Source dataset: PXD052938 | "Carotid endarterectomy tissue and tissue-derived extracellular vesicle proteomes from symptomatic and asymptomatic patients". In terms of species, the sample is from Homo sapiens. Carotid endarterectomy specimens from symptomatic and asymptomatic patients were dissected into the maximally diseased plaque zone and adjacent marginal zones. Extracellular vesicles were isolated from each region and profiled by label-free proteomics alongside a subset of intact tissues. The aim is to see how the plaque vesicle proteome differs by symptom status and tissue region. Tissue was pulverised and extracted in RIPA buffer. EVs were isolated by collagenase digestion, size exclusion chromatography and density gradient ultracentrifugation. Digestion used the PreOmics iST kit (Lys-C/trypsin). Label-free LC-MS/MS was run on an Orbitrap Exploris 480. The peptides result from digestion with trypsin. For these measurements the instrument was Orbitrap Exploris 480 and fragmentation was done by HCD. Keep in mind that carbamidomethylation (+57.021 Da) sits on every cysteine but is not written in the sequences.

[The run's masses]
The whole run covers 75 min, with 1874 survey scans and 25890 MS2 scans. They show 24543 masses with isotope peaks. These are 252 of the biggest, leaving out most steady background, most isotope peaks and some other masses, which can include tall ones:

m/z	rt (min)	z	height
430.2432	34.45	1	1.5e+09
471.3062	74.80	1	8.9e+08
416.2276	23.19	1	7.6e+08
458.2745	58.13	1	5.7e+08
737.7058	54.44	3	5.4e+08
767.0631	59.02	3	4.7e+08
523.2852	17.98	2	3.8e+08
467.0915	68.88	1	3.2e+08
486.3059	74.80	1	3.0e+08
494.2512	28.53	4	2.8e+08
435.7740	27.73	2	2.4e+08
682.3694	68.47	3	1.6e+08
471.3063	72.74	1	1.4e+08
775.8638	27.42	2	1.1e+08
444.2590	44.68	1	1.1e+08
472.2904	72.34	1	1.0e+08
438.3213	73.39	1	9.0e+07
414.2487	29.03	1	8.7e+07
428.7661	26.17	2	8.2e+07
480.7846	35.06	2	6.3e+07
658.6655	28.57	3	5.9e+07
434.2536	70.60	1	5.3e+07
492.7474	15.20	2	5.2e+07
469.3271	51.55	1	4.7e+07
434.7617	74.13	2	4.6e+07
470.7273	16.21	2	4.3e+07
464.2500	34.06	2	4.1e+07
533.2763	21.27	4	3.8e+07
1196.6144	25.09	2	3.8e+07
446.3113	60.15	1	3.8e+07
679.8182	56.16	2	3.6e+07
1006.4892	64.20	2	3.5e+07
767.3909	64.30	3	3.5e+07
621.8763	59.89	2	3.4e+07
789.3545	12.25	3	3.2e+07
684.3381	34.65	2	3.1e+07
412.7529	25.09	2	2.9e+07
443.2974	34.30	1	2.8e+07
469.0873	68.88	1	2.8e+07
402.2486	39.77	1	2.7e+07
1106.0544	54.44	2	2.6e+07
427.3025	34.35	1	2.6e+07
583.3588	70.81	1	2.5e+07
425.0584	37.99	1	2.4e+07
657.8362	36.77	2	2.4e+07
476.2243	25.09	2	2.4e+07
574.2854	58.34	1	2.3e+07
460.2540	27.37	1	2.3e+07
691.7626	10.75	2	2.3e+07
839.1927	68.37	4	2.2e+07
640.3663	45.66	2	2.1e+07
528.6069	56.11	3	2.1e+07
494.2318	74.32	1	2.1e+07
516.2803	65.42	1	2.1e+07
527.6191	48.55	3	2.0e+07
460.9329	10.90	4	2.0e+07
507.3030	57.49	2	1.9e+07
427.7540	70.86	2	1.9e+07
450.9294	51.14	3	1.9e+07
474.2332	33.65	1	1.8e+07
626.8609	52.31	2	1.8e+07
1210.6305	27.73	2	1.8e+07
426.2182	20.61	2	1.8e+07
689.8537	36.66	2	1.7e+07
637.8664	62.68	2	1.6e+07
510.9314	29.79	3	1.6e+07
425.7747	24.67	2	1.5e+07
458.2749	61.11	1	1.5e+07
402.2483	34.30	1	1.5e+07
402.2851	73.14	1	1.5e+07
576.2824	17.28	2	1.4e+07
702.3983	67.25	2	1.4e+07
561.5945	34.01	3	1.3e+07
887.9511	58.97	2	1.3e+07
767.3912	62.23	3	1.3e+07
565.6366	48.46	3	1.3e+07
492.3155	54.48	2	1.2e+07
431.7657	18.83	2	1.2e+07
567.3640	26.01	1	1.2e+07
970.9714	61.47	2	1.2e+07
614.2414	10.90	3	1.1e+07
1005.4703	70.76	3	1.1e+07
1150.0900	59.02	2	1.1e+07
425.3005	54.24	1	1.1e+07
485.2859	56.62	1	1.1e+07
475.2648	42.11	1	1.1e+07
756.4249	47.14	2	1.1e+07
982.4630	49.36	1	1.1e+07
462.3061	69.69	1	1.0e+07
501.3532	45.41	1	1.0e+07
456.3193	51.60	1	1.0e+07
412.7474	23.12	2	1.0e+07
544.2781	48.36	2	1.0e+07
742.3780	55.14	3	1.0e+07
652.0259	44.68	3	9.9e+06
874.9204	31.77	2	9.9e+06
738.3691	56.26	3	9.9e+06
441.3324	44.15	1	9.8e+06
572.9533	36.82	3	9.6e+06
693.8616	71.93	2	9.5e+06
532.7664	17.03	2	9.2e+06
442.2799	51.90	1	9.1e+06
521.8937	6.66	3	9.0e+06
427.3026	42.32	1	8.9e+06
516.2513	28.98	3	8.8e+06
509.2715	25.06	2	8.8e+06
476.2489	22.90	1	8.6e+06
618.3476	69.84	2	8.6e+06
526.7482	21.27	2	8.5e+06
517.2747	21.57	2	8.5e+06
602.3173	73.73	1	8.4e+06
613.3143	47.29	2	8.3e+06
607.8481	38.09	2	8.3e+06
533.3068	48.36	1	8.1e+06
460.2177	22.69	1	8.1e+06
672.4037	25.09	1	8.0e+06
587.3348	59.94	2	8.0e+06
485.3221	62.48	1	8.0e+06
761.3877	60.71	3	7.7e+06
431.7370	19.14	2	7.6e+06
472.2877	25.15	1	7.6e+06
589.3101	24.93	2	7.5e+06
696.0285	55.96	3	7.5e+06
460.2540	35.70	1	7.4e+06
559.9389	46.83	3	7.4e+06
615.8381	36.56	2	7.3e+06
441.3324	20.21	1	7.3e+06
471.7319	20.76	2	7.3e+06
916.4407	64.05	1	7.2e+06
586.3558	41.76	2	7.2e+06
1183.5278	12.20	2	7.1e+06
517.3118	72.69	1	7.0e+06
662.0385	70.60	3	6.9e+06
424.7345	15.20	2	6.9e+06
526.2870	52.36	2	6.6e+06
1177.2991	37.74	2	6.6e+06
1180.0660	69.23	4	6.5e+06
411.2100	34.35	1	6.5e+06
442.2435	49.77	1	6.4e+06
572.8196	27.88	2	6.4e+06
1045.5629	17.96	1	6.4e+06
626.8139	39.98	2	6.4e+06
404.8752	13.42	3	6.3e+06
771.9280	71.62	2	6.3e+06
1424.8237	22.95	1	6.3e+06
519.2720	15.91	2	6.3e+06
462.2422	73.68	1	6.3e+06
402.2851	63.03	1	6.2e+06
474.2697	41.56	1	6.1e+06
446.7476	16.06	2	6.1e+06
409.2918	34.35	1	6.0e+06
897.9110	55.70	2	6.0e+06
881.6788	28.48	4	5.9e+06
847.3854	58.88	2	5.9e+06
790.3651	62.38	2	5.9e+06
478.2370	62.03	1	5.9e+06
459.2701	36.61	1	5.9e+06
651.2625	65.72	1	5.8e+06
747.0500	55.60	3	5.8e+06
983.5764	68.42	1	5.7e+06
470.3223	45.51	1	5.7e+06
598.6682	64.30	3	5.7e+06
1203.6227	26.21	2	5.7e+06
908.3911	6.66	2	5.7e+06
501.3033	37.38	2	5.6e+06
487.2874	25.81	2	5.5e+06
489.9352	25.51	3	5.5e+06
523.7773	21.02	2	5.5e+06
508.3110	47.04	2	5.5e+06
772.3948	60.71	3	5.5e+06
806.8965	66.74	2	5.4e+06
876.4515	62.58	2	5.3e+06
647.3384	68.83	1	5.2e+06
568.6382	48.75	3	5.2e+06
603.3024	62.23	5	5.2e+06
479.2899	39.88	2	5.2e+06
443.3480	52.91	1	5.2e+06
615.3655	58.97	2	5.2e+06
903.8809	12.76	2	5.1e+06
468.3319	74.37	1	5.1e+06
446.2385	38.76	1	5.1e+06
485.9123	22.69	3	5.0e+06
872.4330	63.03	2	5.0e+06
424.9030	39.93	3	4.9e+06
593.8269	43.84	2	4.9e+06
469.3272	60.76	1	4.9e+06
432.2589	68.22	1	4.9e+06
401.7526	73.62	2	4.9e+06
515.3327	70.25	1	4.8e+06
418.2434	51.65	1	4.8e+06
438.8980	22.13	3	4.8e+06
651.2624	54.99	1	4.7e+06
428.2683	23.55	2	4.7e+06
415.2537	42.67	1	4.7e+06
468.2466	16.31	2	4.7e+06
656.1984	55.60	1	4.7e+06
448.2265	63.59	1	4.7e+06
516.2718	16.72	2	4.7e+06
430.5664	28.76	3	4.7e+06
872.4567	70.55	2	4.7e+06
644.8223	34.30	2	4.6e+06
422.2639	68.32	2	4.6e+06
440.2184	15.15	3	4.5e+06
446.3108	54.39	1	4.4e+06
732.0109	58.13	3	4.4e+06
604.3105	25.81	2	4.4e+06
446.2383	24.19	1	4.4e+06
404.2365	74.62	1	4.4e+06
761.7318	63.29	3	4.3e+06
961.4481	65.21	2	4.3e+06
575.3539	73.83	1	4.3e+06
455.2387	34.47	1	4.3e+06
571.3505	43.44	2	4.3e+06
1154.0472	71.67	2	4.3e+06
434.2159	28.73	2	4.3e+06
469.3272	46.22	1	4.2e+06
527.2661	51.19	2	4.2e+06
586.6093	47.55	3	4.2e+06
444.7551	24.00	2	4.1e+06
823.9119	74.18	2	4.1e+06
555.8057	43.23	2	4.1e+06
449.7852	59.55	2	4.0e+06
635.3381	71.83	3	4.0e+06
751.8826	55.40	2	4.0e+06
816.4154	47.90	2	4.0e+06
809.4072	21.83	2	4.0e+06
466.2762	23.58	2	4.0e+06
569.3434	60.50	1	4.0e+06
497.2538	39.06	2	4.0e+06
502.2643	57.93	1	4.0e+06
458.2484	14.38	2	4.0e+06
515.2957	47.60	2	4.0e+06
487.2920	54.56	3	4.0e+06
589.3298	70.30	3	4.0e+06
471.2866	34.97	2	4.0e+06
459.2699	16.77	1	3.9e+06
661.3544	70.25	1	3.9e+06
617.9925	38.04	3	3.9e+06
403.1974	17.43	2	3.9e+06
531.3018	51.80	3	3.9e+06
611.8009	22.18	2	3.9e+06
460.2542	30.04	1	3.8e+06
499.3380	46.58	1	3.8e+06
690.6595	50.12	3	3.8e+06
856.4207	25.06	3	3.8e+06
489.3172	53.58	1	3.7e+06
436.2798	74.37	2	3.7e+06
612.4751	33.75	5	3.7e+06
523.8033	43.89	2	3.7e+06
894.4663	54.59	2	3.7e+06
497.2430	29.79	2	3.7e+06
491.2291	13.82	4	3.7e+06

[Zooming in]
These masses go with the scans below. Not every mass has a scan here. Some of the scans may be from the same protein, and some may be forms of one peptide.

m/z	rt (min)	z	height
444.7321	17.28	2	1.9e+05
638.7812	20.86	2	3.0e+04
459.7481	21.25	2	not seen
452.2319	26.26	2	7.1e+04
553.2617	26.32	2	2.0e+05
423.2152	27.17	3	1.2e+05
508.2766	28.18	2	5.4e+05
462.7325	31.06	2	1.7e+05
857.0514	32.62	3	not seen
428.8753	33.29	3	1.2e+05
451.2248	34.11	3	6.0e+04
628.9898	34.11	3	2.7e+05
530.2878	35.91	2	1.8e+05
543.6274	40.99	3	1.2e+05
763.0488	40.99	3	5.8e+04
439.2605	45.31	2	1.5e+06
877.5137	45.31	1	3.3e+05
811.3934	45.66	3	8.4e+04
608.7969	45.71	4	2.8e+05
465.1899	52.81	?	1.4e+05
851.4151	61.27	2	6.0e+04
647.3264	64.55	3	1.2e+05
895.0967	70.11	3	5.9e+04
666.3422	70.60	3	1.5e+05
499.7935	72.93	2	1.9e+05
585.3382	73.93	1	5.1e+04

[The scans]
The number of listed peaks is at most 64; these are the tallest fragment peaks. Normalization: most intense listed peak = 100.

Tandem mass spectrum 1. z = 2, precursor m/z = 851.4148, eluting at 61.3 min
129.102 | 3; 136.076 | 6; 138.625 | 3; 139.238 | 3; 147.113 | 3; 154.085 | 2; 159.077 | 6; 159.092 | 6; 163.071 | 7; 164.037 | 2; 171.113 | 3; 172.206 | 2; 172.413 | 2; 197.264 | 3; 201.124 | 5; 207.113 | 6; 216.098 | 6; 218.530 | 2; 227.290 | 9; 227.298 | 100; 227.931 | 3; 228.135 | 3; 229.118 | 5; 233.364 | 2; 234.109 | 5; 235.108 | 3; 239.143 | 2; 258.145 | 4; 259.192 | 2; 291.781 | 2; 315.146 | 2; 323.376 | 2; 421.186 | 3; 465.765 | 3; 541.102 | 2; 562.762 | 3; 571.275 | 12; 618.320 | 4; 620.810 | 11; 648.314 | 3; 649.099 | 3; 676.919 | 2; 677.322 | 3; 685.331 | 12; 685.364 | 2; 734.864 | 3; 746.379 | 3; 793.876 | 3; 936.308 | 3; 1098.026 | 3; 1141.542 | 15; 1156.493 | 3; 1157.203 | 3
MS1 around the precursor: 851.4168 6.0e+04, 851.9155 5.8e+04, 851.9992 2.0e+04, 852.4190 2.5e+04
Peak assignments: {"y2+": 163.07, "y3+": 234.11, "b2+": 235.11, "b3+": 421.19, "b5+": 648.31, "b9+": 1141.54, "b9++": 571.28, "b10++": 620.81, "b11++": 685.33, "b12++": 734.86, "y3-H2O+": 216.10, "b9-NH3++": 562.76, "a2+": 207.11, "int(VAS)": 258.15, "immonium Y": 136.08, "immonium W": 159.09}
Peptide call: AYWQVHLDQVEVASG
Reliability: firm, 99%
Protein: Cathepsin D (CTSD, P07339)

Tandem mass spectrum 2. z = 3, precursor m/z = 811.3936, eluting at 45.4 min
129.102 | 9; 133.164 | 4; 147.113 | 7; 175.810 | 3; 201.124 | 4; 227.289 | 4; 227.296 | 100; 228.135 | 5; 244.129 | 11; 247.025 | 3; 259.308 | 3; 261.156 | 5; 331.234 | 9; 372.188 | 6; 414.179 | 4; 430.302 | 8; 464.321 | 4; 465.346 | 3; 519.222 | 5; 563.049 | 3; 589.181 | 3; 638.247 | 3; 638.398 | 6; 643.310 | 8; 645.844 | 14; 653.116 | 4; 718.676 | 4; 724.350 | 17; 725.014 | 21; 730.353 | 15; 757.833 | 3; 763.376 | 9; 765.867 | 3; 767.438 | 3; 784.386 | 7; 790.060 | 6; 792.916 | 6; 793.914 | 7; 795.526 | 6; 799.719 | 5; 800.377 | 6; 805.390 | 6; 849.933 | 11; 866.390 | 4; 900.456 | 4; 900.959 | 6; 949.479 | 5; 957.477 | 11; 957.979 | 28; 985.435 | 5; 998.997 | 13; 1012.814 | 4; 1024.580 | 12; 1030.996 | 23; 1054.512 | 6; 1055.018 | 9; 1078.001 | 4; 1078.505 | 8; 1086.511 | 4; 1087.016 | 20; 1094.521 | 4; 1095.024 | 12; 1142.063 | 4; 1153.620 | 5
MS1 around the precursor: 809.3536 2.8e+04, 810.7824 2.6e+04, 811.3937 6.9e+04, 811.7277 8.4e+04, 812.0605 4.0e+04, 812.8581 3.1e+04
Peak assignments: {"y1+": 147.11, "y3+": 331.23, "y4+": 430.30, "y6+": 638.40, "y7+": 767.44, "y10+": 1024.58, "y11+": 1153.62, "y12++": 645.84, "y14++": 792.92, "y15++": 849.93, "y16++": 900.46, "y17++": 957.48, "y18++": 1031.00, "y19++": 1095.02, "y19+++": 730.35, "y20+++": 763.38, "b3+": 244.13, "b4+": 372.19, "b5+": 519.22, "y1-H2O+": 129.10, "y18-CH4SO++": 999.00, "y19-NH3++": 1086.51, "parent-CH4SO+++": 790.06, "parent-H2O+++": 805.39, "int(FHE)": 414.18, "y16++ 13C": 900.96}
Peptide call: SGVQM(ox)NTNFFHESGLEAHVALK
Reliability: firm, 99%
Protein: Apolipoprotein B-100 (APOB, P04114)

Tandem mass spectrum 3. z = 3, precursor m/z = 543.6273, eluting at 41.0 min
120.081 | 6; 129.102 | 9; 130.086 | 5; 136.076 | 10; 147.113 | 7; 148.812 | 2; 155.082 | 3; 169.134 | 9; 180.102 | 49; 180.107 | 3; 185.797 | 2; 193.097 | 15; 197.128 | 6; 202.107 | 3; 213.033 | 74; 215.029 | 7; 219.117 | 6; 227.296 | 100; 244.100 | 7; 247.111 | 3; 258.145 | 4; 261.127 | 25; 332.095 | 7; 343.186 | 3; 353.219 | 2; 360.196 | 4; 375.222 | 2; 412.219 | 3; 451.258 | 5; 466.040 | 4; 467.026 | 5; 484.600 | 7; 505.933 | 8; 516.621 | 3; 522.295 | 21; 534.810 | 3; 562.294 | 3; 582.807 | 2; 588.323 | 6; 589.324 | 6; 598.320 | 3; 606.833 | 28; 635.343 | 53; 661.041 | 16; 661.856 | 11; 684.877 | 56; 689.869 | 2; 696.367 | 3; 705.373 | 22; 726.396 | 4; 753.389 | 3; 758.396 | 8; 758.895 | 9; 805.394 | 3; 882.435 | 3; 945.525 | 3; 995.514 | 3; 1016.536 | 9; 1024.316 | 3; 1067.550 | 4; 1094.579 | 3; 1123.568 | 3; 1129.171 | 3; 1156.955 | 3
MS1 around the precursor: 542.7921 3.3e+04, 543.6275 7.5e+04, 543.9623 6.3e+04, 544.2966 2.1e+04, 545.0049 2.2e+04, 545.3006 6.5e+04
Peak assignments: {"y1+": 147.11, "y7++": 451.26, "y8+": 1016.54, "y10++": 606.83, "y11++": 635.34, "y12++": 684.88, "y13++": 758.40, "y13+++": 505.93, "b2+": 261.13, "b3+": 360.20, "y1-H2O+": 129.10, "y1-NH3+": 130.09, "y2-NH3+": 258.15, "y10-NH3++": 598.32, "y13-CH4SO++": 726.40, "b2-CH4SO+": 197.13, "b4-CH4SO+": 353.22, "parent-CH4SO+++": 522.30, "int(PVDEVR)": 696.37, "y13++ 13C": 758.90}
Peptide call: LM(ox)VGPVDEVRELQK
Reliability: firm, 99%
Protein: Cathepsin D (CTSD, P07339)

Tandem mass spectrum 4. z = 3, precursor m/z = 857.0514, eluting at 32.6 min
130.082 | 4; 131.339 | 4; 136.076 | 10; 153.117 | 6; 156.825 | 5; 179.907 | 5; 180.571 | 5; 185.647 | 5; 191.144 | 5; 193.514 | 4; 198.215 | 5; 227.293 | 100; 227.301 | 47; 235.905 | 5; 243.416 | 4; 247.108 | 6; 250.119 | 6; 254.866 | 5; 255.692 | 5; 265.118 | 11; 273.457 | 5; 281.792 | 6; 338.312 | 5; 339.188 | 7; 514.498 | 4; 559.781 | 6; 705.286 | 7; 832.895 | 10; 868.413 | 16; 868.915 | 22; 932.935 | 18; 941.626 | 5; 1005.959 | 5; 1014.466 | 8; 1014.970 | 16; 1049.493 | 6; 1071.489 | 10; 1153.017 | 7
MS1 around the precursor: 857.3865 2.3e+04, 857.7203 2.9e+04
Peak assignments: {"y6++": 339.19, "y11++": 559.78, "y17++": 832.90, "y18++": 868.41, "y19++": 932.94, "y20++": 1014.47, "y21++": 1071.49, "y22++": 1153.02, "b2+": 265.12, "b5+": 705.29, "y20-NH3++": 1005.96, "b2-H2O+": 247.11, "immonium Y": 136.08, "y18++ 13C": 868.92, "y20++ 13C": 1014.97}
Peptide call: YTYNYEAESSSGVPGTADSRSATR
Reliability: good, 90%
Protein: Apolipoprotein B-100 (APOB, P04114)

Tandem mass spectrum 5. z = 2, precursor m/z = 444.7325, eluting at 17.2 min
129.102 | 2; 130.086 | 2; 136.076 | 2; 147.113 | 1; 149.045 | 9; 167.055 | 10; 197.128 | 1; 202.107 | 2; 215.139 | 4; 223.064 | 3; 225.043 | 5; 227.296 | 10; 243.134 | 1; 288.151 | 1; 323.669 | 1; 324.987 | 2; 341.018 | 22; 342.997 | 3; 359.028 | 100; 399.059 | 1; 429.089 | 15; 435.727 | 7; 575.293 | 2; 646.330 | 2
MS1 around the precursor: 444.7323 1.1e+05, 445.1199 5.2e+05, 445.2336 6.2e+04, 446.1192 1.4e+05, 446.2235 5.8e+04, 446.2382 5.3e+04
Peak assignments: {"y1+": 147.11, "y4+": 575.29, "y4++": 288.15, "y5+": 646.33, "y5++": 323.67, "b2+": 243.13, "y1-H2O+": 129.10, "y1-NH3+": 130.09, "a2+": 215.14, "parent-H2O++": 435.73, "immonium Y": 136.08}
Peptide call: ELAHQYK
Reliability: tentative, 45%
Protein: Apolipoprotein B-100 (APOB, P04114), if the peptide is right

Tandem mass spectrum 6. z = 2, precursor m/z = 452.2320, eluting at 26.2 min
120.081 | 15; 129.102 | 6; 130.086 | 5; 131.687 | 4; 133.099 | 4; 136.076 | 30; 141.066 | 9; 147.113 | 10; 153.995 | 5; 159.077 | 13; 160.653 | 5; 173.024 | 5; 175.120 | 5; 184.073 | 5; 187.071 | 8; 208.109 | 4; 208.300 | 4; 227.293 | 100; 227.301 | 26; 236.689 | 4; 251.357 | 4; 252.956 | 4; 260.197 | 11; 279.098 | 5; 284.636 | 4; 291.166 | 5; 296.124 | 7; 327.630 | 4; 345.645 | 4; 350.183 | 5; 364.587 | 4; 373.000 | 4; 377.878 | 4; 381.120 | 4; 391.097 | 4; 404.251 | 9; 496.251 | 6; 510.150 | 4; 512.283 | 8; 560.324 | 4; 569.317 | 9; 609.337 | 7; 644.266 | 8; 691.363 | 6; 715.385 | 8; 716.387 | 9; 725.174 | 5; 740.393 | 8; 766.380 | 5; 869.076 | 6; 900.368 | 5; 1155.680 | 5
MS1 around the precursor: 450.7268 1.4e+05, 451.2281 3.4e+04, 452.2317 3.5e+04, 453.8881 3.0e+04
Peak assignments: {"y1+": 147.11, "y2+": 260.20, "y4+": 512.28, "y6+": 740.39, "b2+": 279.10, "b5+": 644.27, "y1-H2O+": 129.10, "y1-NH3+": 130.09, "immonium Y": 136.08}
Peptide call: YDLHDLK
Reliability: good, 95%
Protein: Apolipoprotein B-100 (APOB, P04114)

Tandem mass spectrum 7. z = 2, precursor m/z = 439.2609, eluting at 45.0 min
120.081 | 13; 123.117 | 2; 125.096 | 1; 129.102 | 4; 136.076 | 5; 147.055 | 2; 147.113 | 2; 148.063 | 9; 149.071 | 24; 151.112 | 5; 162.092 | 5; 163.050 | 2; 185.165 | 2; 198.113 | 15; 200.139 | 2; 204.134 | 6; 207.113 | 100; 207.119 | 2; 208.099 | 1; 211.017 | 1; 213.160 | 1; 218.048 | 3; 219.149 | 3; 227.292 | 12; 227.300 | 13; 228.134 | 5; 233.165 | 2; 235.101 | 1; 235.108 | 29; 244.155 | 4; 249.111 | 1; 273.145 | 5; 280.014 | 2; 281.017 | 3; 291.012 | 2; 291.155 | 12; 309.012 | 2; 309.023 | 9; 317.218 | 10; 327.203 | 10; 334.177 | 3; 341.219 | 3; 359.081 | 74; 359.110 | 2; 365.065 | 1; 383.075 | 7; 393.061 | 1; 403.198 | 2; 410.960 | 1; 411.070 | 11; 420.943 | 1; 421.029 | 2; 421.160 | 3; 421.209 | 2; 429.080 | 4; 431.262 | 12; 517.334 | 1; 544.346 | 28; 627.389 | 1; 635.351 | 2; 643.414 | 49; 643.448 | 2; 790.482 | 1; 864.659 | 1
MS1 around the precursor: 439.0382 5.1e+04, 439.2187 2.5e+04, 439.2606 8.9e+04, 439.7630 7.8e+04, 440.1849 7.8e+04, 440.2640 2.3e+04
Peak assignments: {"y1+": 147.11, "y2+": 204.13, "y3+": 317.22, "y4+": 431.26, "y5+": 544.35, "y6+": 643.41, "y7+": 790.48, "b2+": 235.11, "b3+": 334.18, "y1-H2O+": 129.10, "a2+": 207.11, "int(VL-CO)": 185.17, "int(LN-CO)": 200.14, "int(VL)": 213.16, "int(LN)": 228.13, "int(VLN)": 327.20, "int(LNL)": 341.22, "immonium F": 120.08}
Peptide call: SFVLNLGK
Reliability: firm, 99%
Protein: Galectin-1 (LGALS1, P09382)

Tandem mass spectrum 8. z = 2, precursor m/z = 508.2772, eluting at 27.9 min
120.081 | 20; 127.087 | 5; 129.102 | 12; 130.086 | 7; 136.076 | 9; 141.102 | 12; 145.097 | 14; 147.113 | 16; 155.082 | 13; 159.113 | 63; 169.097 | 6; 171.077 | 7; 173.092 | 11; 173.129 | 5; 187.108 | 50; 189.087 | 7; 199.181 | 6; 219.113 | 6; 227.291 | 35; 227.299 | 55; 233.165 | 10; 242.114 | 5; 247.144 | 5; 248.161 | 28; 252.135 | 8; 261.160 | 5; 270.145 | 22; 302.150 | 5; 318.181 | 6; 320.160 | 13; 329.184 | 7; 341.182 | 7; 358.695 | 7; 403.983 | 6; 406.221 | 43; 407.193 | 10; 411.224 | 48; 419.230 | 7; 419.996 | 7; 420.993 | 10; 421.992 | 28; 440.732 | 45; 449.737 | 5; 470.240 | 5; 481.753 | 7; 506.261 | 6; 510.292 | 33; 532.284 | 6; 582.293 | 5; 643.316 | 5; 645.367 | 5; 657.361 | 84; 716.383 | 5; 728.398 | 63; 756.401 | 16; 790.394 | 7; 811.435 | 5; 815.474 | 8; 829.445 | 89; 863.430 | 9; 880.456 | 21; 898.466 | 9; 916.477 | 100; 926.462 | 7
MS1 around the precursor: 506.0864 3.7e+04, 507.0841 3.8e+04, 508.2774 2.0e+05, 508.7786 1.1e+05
Peak assignments: {"y1+": 147.11, "y2+": 248.16, "y3+": 411.22, "y4+": 510.29, "y5+": 657.36, "y5++": 329.18, "y6+": 728.40, "y7+": 829.45, "y8+": 916.48, "b2+": 187.11, "b5+": 506.26, "y1-H2O+": 129.10, "y1-NH3+": 130.09, "y7-H2O+": 811.44, "y7-H2O++": 406.22, "y8-H2O+": 898.47, "y8-H2O++": 449.74, "b2-H2O+": 169.10, "b3-H2O+": 270.15, "b4-H2O+": 341.18, "a2+": 159.11, "int(TA-CO)": 145.10, "int(TA-H2O)": 155.08, "int(ST-H2O)": 171.08, "int(TA)": 173.09, "int(ST)": 189.09, "int(AF)": 219.11, "int(FV)": 247.14, "int(TAF-H2O)": 302.15, "int(AFV)": 318.18, "int(TAF)": 320.16, "int(STAF)": 407.19, "int(TAFV)": 419.23, "immonium F": 120.08, "immonium Y": 136.08}
Peptide call: VSTAFVYTK
Reliability: firm, 99%
Protein: Apolipoprotein B-100 (APOB, P04114)

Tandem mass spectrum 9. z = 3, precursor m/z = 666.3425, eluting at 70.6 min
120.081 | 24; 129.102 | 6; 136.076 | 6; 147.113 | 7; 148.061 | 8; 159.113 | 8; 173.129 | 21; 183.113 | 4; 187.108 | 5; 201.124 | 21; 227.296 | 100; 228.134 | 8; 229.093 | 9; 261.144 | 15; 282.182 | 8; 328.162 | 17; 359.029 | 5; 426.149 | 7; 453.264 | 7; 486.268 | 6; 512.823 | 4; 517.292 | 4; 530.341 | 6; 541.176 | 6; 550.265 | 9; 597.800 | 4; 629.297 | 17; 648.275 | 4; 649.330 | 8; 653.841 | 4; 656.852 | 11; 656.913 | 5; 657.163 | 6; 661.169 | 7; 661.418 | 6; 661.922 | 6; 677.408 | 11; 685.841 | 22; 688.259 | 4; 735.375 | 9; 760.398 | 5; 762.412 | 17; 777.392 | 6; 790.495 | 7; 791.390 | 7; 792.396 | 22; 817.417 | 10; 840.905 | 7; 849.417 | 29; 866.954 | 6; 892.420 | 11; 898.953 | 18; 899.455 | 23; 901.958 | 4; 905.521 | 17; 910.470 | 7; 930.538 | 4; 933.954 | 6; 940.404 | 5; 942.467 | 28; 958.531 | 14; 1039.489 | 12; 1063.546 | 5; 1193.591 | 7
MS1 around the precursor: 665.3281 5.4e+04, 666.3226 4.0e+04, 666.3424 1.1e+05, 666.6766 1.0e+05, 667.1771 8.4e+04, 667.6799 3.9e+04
Peak assignments: none
Peptide call: no confident match

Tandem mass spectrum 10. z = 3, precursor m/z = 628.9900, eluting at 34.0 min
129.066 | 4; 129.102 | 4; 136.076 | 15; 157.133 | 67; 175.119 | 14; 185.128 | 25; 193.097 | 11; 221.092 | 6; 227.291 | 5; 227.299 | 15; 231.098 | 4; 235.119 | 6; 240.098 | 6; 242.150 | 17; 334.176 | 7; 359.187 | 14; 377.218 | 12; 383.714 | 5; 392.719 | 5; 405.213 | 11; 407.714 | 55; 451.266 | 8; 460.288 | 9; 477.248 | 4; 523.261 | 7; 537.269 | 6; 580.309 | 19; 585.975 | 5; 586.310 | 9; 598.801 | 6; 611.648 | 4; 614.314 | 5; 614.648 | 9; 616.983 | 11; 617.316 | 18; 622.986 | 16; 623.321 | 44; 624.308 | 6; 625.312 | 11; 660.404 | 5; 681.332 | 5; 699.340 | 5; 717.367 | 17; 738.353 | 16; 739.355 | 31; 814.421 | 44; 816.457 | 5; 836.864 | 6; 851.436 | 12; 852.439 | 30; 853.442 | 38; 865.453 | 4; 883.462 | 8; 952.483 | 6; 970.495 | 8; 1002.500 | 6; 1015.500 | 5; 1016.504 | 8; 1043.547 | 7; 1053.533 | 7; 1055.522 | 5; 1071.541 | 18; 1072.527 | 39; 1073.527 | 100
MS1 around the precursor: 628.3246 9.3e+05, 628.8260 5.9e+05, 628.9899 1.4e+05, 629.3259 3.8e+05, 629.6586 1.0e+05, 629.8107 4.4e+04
Peak assignments: {"y1+": 175.12, "y3+": 451.27, "y4+": 580.31, "y5+": 717.37, "y5++": 359.19, "y6+": 814.42, "y6++": 407.71, "y8+": 1002.50, "y9+": 1073.53, "y9++": 537.27, "y15+++": 585.98, "b6+": 699.34, "b8+": 883.46, "b9+": 970.50, "b10+": 1071.54, "y9-H2O+": 1055.52, "b2-H2O+": 240.10, "b6-H2O+": 681.33, "b8-H2O+": 865.45, "b9-H2O+": 952.48, "b10-H2O+": 1053.53, "a10+": 1043.55, "parent-H2O+++": 622.99, "parent-NH3+++": 623.32, "int(PH)": 235.12, "int(PHEL)": 477.25, "immonium Y": 136.08, "y15+++ 13C": 586.31}
Peptide call: EQGLRDIASTPHELYR
Reliability: firm, 99%
Protein: Collagen alpha-2(VI) chain (COL6A2, P12110)
Another precursor seems to contribute: AIGYLNTGYQR (2+, m/z 628.32): b2+ 185.13, b3+ 242.15, b4+ 405.21, y4+ 523.26, y5+ 624.31, y6+ 738.35, y7+ 851.44

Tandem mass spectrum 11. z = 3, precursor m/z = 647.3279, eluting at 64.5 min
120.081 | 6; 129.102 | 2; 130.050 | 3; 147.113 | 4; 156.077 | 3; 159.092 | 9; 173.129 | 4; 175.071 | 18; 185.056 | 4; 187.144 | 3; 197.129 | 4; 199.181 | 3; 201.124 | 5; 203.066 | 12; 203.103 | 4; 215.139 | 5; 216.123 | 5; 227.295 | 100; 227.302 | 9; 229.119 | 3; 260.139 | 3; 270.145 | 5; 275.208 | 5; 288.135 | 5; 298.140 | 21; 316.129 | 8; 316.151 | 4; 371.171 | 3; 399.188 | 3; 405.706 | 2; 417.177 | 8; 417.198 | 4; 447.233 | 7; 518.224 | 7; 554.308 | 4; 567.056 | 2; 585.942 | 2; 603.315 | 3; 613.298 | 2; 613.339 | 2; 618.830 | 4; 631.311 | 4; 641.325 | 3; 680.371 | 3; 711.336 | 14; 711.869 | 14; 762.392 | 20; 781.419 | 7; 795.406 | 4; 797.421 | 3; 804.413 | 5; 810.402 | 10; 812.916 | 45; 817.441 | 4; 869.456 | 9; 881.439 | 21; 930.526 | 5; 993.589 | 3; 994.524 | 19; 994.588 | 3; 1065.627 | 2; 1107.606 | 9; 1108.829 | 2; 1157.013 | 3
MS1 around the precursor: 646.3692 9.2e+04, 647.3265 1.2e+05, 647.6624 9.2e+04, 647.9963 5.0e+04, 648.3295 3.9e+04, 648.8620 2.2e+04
Peak assignments: {"y1+": 147.11, "y2+": 275.21, "y6+": 711.34, "y7+": 810.40, "y7++": 405.71, "y8+": 881.44, "y9+": 994.52, "y10+": 1107.61, "y10++": 554.31, "y11++": 618.83, "y12++": 711.87, "y13++": 762.39, "y14++": 812.92, "y15++": 869.46, "b2+": 203.07, "b3+": 316.15, "b4+": 417.20, "y1-H2O+": 129.10, "y8-CH4SO+": 817.44, "y9-CH4SO+": 930.53, "b2-H2O+": 185.06, "b3-H2O+": 298.14, "b4-H2O+": 399.19, "a2+": 175.07, "parent-H2O+++": 641.33, "int(SI-CO)": 173.13, "int(IT-CO)": 187.14, "int(IT-H2O)": 197.13, "int(SI)": 201.12, "int(TT)": 203.10, "int(IT)": 215.14, "int(TW-CO)": 260.14, "int(TW)": 288.14, "int(WE)": 316.13, "int(TWE)": 417.18, "int(TTWE)": 518.22, "immonium W": 159.09}
Peptide call: DSITTWEILAVSM(ox)SDKK
Reliability: firm, 99%
Protein: Complement C3 (C3, P01024)

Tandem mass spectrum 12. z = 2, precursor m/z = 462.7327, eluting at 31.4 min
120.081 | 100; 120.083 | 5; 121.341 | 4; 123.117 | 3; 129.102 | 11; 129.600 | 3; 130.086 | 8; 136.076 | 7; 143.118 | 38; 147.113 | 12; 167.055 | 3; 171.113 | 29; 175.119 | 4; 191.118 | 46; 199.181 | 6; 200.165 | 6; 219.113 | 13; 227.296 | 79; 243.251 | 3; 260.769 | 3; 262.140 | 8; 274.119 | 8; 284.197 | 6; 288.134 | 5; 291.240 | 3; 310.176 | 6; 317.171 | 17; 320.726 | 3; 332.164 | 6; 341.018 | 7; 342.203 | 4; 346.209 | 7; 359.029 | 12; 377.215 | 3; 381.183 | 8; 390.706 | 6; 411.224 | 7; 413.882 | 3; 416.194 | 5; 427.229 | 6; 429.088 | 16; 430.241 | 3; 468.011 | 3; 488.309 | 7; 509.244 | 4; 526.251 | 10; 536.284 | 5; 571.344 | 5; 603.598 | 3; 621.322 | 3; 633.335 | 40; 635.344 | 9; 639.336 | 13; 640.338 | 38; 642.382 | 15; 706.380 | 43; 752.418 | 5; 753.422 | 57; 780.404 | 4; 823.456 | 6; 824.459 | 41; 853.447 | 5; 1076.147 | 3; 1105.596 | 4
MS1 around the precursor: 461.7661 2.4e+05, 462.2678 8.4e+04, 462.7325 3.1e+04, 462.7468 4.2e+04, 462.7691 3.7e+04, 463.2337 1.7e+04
Peak assignments: {"y1+": 147.11, "y3+": 346.21, "y4+": 536.28, "y5+": 633.34, "y5++": 317.17, "y6+": 780.40, "y6++": 390.71, "y1-H2O+": 129.10, "y1-NH3+": 130.09, "b3-H2O+": 274.12, "int(PW(kyn)Q)": 416.19, "immonium F": 120.08}
Peptide call: GSFPW(kyn)QAK
Reliability: good, 90%
Protein: Haptoglobin (HP, P00738) (or a close relative)

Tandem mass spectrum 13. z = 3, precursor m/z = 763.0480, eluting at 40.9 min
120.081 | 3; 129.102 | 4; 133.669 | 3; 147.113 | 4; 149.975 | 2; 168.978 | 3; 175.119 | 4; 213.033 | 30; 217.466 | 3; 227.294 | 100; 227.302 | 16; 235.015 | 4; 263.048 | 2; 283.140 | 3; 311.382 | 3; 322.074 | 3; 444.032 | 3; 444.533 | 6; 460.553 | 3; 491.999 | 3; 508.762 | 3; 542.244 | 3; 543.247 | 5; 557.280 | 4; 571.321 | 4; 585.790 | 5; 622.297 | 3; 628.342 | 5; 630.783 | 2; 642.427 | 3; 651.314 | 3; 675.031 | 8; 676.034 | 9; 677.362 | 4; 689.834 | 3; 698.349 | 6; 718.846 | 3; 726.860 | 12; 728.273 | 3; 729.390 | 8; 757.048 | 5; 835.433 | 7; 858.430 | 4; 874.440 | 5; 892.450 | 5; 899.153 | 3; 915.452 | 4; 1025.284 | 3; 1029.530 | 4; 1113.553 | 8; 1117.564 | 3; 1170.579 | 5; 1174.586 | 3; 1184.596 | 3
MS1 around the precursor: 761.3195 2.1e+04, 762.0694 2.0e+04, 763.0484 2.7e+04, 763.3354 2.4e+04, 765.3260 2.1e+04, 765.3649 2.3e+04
Peak assignments: {"y1+": 175.12, "y5+": 571.32, "y6+": 628.34, "y7+": 729.39, "y8+": 858.43, "y9+": 915.45, "y11+": 1113.55, "y11++": 557.28, "y12+": 1170.58, "y12++": 585.79, "y14++": 698.35, "y15++": 726.86, "b10+": 835.43, "b11+": 892.45, "b13+": 1117.56, "b14+": 1174.59, "y14-NH3++": 689.83, "b11-H2O+": 874.44, "parent-H2O+++": 757.05, "int(GPQ)": 283.14}
Peptide call: TGPP(ox)GPGGVVGPQGPTGETGPIGER
Reliability: speculative, 20%
Lower-ranked matches: TGPPGP(ox)GGVVGPQGPTGETGPIGER - speculative, 20%
Protein: Collagen alpha-1(XI) chain (COL11A1, P12107), if the peptide is right

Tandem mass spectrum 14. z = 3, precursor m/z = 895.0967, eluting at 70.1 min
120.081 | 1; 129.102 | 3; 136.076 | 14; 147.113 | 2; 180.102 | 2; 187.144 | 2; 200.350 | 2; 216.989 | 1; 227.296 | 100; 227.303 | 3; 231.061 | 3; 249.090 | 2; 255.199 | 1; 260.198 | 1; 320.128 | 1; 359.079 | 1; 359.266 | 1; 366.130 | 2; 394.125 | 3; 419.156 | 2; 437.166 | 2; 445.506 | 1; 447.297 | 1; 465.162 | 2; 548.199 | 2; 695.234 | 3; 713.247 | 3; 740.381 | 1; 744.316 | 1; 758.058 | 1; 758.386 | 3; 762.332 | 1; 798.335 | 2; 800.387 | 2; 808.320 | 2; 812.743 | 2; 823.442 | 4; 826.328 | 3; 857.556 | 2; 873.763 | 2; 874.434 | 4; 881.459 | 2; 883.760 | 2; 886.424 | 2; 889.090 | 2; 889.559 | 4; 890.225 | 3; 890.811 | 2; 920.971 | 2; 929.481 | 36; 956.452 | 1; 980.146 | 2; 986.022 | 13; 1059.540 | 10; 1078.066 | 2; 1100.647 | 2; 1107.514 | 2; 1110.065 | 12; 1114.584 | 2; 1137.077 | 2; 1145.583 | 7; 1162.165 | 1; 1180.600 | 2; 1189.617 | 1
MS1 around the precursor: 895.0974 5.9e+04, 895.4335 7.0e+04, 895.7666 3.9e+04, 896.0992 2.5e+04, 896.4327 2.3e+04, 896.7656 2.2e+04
Peak assignments: {"y1+": 147.11, "y2+": 260.20, "y3++": 187.14, "y7+": 857.56, "y9+": 1100.65, "y14++": 823.44, "y16++": 929.48, "y17++": 986.02, "y18++": 1059.54, "y19++": 1110.07, "y20++": 1145.58, "b2+": 231.06, "b3+": 394.13, "b4+": 465.16, "b6+": 713.25, "b7+": 826.33, "y1-H2O+": 129.10, "y16-NH3++": 920.97, "y19-CH4SO++": 1078.07, "y20-NH3++": 1137.08, "b5-H2O+": 548.20, "b6-H2O+": 695.23, "b7-CH4SO+": 762.33, "b7-H2O+": 808.32, "a3+": 366.13, "a4+": 437.17, "a7+": 798.34, "parent-CH4SO+++": 873.76, "parent-H2O+++": 889.09, "int(TM(ox))": 249.09, "int(ATM(ox))": 320.13, "immonium Y": 136.08}
Peptide call: N(deam)DYATM(ox)LPDSTEIDQDTINRIIK
Reliability: firm, 98%
Protein: Collagen alpha-2(VI) chain (COL6A2, P12110)

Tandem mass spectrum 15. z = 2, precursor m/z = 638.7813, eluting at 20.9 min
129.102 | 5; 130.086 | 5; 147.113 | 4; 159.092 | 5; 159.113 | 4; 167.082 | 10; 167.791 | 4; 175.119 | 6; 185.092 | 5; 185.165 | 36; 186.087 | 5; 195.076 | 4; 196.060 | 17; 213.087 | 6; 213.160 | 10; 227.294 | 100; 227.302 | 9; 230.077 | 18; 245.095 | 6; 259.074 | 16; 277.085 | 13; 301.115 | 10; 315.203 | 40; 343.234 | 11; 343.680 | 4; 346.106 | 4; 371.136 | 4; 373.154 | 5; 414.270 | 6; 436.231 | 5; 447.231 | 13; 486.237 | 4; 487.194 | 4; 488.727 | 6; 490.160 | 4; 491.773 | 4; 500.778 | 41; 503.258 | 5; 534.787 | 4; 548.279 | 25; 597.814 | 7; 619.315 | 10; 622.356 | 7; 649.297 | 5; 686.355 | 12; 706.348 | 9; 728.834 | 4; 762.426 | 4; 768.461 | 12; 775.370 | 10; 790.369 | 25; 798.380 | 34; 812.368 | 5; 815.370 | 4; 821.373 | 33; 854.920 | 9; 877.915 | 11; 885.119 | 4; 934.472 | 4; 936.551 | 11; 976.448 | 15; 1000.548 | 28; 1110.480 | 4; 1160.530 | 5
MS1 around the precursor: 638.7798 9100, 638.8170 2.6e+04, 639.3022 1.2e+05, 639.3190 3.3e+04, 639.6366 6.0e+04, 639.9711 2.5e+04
Peak assignments: {"y4+": 503.26, "y7+": 790.37, "y8+": 976.45, "y8++": 488.73, "b3+": 230.08, "b4+": 301.12, "b5+": 487.19, "immonium W": 159.09}
Peptide call: DGGAWGTEQREA
Reliability: fair, 70%
Protein: Galectin-1 (LGALS1, P09382), if the peptide is right

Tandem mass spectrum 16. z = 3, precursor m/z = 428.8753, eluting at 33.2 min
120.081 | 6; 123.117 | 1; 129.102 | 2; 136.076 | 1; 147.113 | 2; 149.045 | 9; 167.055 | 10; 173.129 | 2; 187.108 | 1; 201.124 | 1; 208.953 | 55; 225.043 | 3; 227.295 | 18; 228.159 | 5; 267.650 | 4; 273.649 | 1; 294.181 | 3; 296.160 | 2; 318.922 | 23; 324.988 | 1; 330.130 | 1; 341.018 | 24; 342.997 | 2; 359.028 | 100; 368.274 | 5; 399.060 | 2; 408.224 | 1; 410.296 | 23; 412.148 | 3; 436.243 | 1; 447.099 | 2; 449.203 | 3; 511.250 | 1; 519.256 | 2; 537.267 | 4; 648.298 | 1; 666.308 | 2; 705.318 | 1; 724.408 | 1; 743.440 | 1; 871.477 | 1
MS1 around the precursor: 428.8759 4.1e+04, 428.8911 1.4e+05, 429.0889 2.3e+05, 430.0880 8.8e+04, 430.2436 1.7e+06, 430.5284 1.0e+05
Peak assignments: {"y1+": 147.11, "b4+": 537.27, "b5+": 666.31, "y1-H2O+": 129.10, "y2-NH3+": 187.11, "b4-H2O+": 519.26, "b5-H2O+": 648.30, "b6-H2O+": 705.32, "immonium F": 120.08, "immonium Y": 136.08}
Peptide call: YP(ox)LFEGQETGK
Reliability: speculative, 30%
Protein: Glycine--tRNA ligase (GARS1, P41250), if the peptide is right

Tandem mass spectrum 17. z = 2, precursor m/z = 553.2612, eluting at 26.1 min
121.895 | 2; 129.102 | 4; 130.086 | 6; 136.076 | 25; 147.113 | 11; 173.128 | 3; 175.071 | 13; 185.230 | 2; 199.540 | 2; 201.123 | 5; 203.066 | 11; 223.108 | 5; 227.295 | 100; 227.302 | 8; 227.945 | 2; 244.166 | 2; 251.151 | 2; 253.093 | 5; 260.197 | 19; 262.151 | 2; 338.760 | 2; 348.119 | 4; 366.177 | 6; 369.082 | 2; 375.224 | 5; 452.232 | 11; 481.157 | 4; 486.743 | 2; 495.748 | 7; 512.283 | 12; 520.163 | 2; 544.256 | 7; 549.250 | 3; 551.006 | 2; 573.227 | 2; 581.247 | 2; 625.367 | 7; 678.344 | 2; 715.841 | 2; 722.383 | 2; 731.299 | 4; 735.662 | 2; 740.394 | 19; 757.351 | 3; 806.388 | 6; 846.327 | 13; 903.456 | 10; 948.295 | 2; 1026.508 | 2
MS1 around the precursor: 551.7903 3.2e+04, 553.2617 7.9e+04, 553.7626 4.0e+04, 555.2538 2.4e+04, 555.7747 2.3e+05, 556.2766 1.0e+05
Against scan 6, the neutral mass is about 202.06 Da heavier. The peaks in common include that scan's y1+, y2+, y4+ and y6+. Moved by the same mass: scan 6's b2+ to 481.16 (b4+ here), b5+ to 846.33 (b7+ here).
Peak assignments: {"y1+": 147.11, "y2+": 260.20, "y3+": 375.22, "y4+": 512.28, "y5+": 625.37, "y6+": 740.39, "y7+": 903.46, "y7++": 452.23, "y8++": 495.75, "b2+": 203.07, "b4+": 481.16, "b6+": 731.30, "b7+": 846.33, "y1-H2O+": 129.10, "y1-NH3+": 130.09, "y6-H2O+": 722.38, "y8-H2O++": 486.74, "b3-H2O+": 348.12, "a2+": 175.07, "parent-H2O++": 544.26, "int(LH)": 251.15, "int(HD)": 253.09, "int(DLH)": 366.18, "immonium Y": 136.08}
Peptide call: DSYDLHDLK
Reliability: firm, 99%
Protein: Apolipoprotein B-100 (APOB, P04114)

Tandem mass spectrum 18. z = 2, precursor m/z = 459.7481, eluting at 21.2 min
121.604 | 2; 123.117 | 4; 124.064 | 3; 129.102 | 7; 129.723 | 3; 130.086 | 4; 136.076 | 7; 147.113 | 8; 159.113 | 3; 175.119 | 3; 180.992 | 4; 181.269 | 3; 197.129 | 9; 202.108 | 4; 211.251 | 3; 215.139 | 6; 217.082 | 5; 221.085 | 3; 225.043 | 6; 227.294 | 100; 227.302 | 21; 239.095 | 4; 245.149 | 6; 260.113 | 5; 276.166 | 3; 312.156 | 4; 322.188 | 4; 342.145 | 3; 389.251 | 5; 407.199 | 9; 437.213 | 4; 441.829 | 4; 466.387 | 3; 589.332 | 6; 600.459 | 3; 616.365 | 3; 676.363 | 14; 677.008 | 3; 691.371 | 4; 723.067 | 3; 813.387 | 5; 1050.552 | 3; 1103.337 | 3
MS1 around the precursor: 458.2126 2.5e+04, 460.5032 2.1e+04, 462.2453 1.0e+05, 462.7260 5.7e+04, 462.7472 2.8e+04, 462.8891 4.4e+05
Peak assignments: {"y1+": 175.12, "y2+": 276.17, "y3+": 389.25, "y5+": 589.33, "y6+": 676.36, "b3-H2O+": 312.16, "a2+": 215.14}
Peptide call: ELSEALTR
Reliability: good, 90%
Protein: Glycine--tRNA ligase (GARS1, P41250)

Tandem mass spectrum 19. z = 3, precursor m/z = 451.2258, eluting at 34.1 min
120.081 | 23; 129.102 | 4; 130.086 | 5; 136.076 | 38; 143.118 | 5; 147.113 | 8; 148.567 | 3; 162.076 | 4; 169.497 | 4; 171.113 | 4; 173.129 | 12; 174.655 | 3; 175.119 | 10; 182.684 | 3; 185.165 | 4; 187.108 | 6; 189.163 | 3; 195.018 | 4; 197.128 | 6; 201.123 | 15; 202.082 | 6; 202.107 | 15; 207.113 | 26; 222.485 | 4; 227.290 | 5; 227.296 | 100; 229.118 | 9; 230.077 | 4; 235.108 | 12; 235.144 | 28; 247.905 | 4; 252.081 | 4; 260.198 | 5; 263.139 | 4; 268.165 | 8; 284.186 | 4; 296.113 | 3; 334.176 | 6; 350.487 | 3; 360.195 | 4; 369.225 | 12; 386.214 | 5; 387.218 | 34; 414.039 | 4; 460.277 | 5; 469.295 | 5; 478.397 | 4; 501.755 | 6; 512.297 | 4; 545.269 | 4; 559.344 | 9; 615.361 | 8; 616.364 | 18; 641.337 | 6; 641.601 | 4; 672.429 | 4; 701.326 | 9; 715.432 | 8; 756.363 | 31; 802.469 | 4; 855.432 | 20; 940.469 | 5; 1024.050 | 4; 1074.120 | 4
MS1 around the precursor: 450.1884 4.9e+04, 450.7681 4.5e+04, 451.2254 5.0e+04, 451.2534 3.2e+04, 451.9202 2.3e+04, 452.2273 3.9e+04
Peak assignments: {"y1+": 175.12, "y4+": 512.30, "y5+": 641.34, "y6+": 756.36, "y7+": 855.43, "y8++": 501.76, "y9++": 545.27, "b2+": 263.14, "a2+": 235.14, "int(VSF)": 334.18, "immonium F": 120.08, "immonium Y": 136.08}
Peptide call: YVSFVDESHIR
Reliability: firm, 99%
Protein: P2X purinoceptor 7 (P2RX7, Q99572)

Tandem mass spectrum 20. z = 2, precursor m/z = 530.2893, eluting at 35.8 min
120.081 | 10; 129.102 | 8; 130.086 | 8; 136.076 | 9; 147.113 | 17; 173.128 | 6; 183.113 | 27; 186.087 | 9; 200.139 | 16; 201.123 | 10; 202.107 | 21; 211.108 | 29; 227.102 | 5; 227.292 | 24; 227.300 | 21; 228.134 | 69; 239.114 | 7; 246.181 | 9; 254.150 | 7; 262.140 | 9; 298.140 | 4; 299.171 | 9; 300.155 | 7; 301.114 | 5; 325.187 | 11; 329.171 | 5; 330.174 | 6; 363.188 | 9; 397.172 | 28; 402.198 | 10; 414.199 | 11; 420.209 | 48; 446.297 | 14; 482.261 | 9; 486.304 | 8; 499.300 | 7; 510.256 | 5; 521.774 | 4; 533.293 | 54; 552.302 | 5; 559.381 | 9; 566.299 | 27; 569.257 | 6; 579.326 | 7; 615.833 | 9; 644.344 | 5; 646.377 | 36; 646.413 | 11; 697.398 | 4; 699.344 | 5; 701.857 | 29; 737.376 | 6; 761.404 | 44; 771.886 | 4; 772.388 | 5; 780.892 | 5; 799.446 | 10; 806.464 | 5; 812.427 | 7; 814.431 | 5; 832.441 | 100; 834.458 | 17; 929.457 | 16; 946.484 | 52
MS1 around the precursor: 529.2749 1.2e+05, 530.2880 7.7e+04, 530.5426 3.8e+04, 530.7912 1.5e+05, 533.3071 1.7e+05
Peak assignments: {"y1+": 147.11, "y2+": 262.14, "y3+": 363.19, "y4+": 420.21, "y5+": 533.29, "y6+": 646.38, "y7+": 761.40, "y8+": 832.44, "y9+": 946.48, "b2+": 228.13, "b3+": 299.17, "b4+": 414.20, "y1-H2O+": 129.10, "y1-NH3+": 130.09, "y4-H2O+": 402.20, "y8-H2O+": 814.43, "y9-NH3+": 929.46, "b2-NH3+": 211.11, "b4-NH3+": 397.17, "b5-NH3+": 510.26, "a2+": 200.14, "parent-NH3++": 521.77, "int(NA)": 186.09, "int(ADI)": 300.16, "int(NAD)": 301.11}
Peptide call: LNADILGTDK
Reliability: firm, 99%
Protein: Apolipoprotein B-100 (APOB, P04114)

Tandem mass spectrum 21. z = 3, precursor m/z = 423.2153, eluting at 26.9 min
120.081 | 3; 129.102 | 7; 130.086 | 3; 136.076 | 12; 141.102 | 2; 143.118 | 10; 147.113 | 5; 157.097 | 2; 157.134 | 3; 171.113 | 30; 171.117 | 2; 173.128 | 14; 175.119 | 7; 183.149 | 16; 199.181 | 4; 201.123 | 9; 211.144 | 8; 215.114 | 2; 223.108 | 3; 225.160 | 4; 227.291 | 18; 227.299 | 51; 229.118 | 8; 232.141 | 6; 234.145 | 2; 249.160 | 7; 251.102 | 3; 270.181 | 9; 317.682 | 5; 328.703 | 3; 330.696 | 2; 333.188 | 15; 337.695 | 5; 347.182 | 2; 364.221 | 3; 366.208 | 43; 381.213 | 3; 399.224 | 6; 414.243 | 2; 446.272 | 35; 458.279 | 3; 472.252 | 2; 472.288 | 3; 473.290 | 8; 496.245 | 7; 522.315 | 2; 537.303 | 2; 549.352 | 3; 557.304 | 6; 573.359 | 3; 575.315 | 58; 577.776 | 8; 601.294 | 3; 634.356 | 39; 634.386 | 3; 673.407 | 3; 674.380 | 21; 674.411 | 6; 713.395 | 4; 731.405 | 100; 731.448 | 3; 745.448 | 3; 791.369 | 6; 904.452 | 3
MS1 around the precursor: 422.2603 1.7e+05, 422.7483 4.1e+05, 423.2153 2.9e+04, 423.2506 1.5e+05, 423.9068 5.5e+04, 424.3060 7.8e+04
Peak assignments: {"y1+": 147.11, "y4+": 472.25, "y5+": 601.29, "y6+": 791.37, "y7+": 904.45, "y8++": 496.25, "y9++": 577.78, "y1-H2O+": 129.10, "y1-NH3+": 130.09, "a2+": 249.16, "immonium Y": 136.08}
Peptide call: IYSLW(kyn)EHSTK
Reliability: tentative, 40%
Protein: Apolipoprotein B-100 (APOB, P04114), if the peptide is right

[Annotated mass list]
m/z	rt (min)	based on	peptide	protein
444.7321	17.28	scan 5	ELAHQYK (only a guess)	APOB, if the peptide is right
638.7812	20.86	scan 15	DGGAWGTEQREA (uncertain)	LGALS1, if the peptide is right
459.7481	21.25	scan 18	ELSEALTR	GARS1
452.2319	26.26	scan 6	YDLHDLK	APOB
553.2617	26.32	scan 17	DSYDLHDLK	APOB
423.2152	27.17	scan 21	IYSLW(kyn)EHSTK (only a guess)	APOB, if the peptide is right
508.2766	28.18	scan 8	VSTAFVYTK	APOB
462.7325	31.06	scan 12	GSFPW(kyn)QAK	HP (or a close relative)
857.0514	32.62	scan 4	YTYNYEAESSSGVPGTADSRSATR	APOB
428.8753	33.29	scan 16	YP(ox)LFEGQETGK (only a guess)	GARS1, if the peptide is right
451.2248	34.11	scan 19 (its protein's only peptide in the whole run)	YVSFVDESHIR	P2RX7 (rests on one peptide)
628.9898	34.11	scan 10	EQGLRDIASTPHELYR	COL6A2
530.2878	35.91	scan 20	LNADILGTDK	APOB
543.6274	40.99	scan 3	LM(ox)VGPVDEVRELQK	CTSD
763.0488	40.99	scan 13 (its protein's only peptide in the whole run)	TGPP(ox)GPGGVVGPQGPTGETGPIGER (only a guess)	COL11A1, if the peptide is right (rests on one peptide)
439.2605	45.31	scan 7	SFVLNLGK	LGALS1
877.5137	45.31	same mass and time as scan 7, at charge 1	SFVLNLGK	LGALS1
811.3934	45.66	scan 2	SGVQM(ox)NTNFFHESGLEAHVALK	APOB
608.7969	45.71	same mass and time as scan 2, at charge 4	SGVQM(ox)NTNFFHESGLEAHVALK	APOB
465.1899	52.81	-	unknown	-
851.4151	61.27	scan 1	AYWQVHLDQVEVASG	CTSD
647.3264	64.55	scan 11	DSITTWEILAVSM(ox)SDKK	C3
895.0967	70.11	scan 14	N(deam)DYATM(ox)LPDSTEIDQDTINRIIK	COL6A2
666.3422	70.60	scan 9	unknown	-
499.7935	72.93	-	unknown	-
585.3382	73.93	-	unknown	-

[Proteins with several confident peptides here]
- Scans 1 and 3: 2 peptides of Cathepsin D (CTSD, P07339). These scans cover residues 268-282 and 300-313 of its 412 residues.
- Scans 2, 4, 6, 8, 17 and 20: 6 peptides of Apolipoprotein B-100 (APOB, P04114). These scans cover residues 52-75, 897-918, 1626-1635, 2187-2195 and 3704-3712 of its 4563 residues. Scans 5 and 21 may belong here too.
- Scans 10 and 14: 2 peptides of Collagen alpha-2(VI) chain (COL6A2, P12110). These scans cover residues 198-236 of its 1019 residues.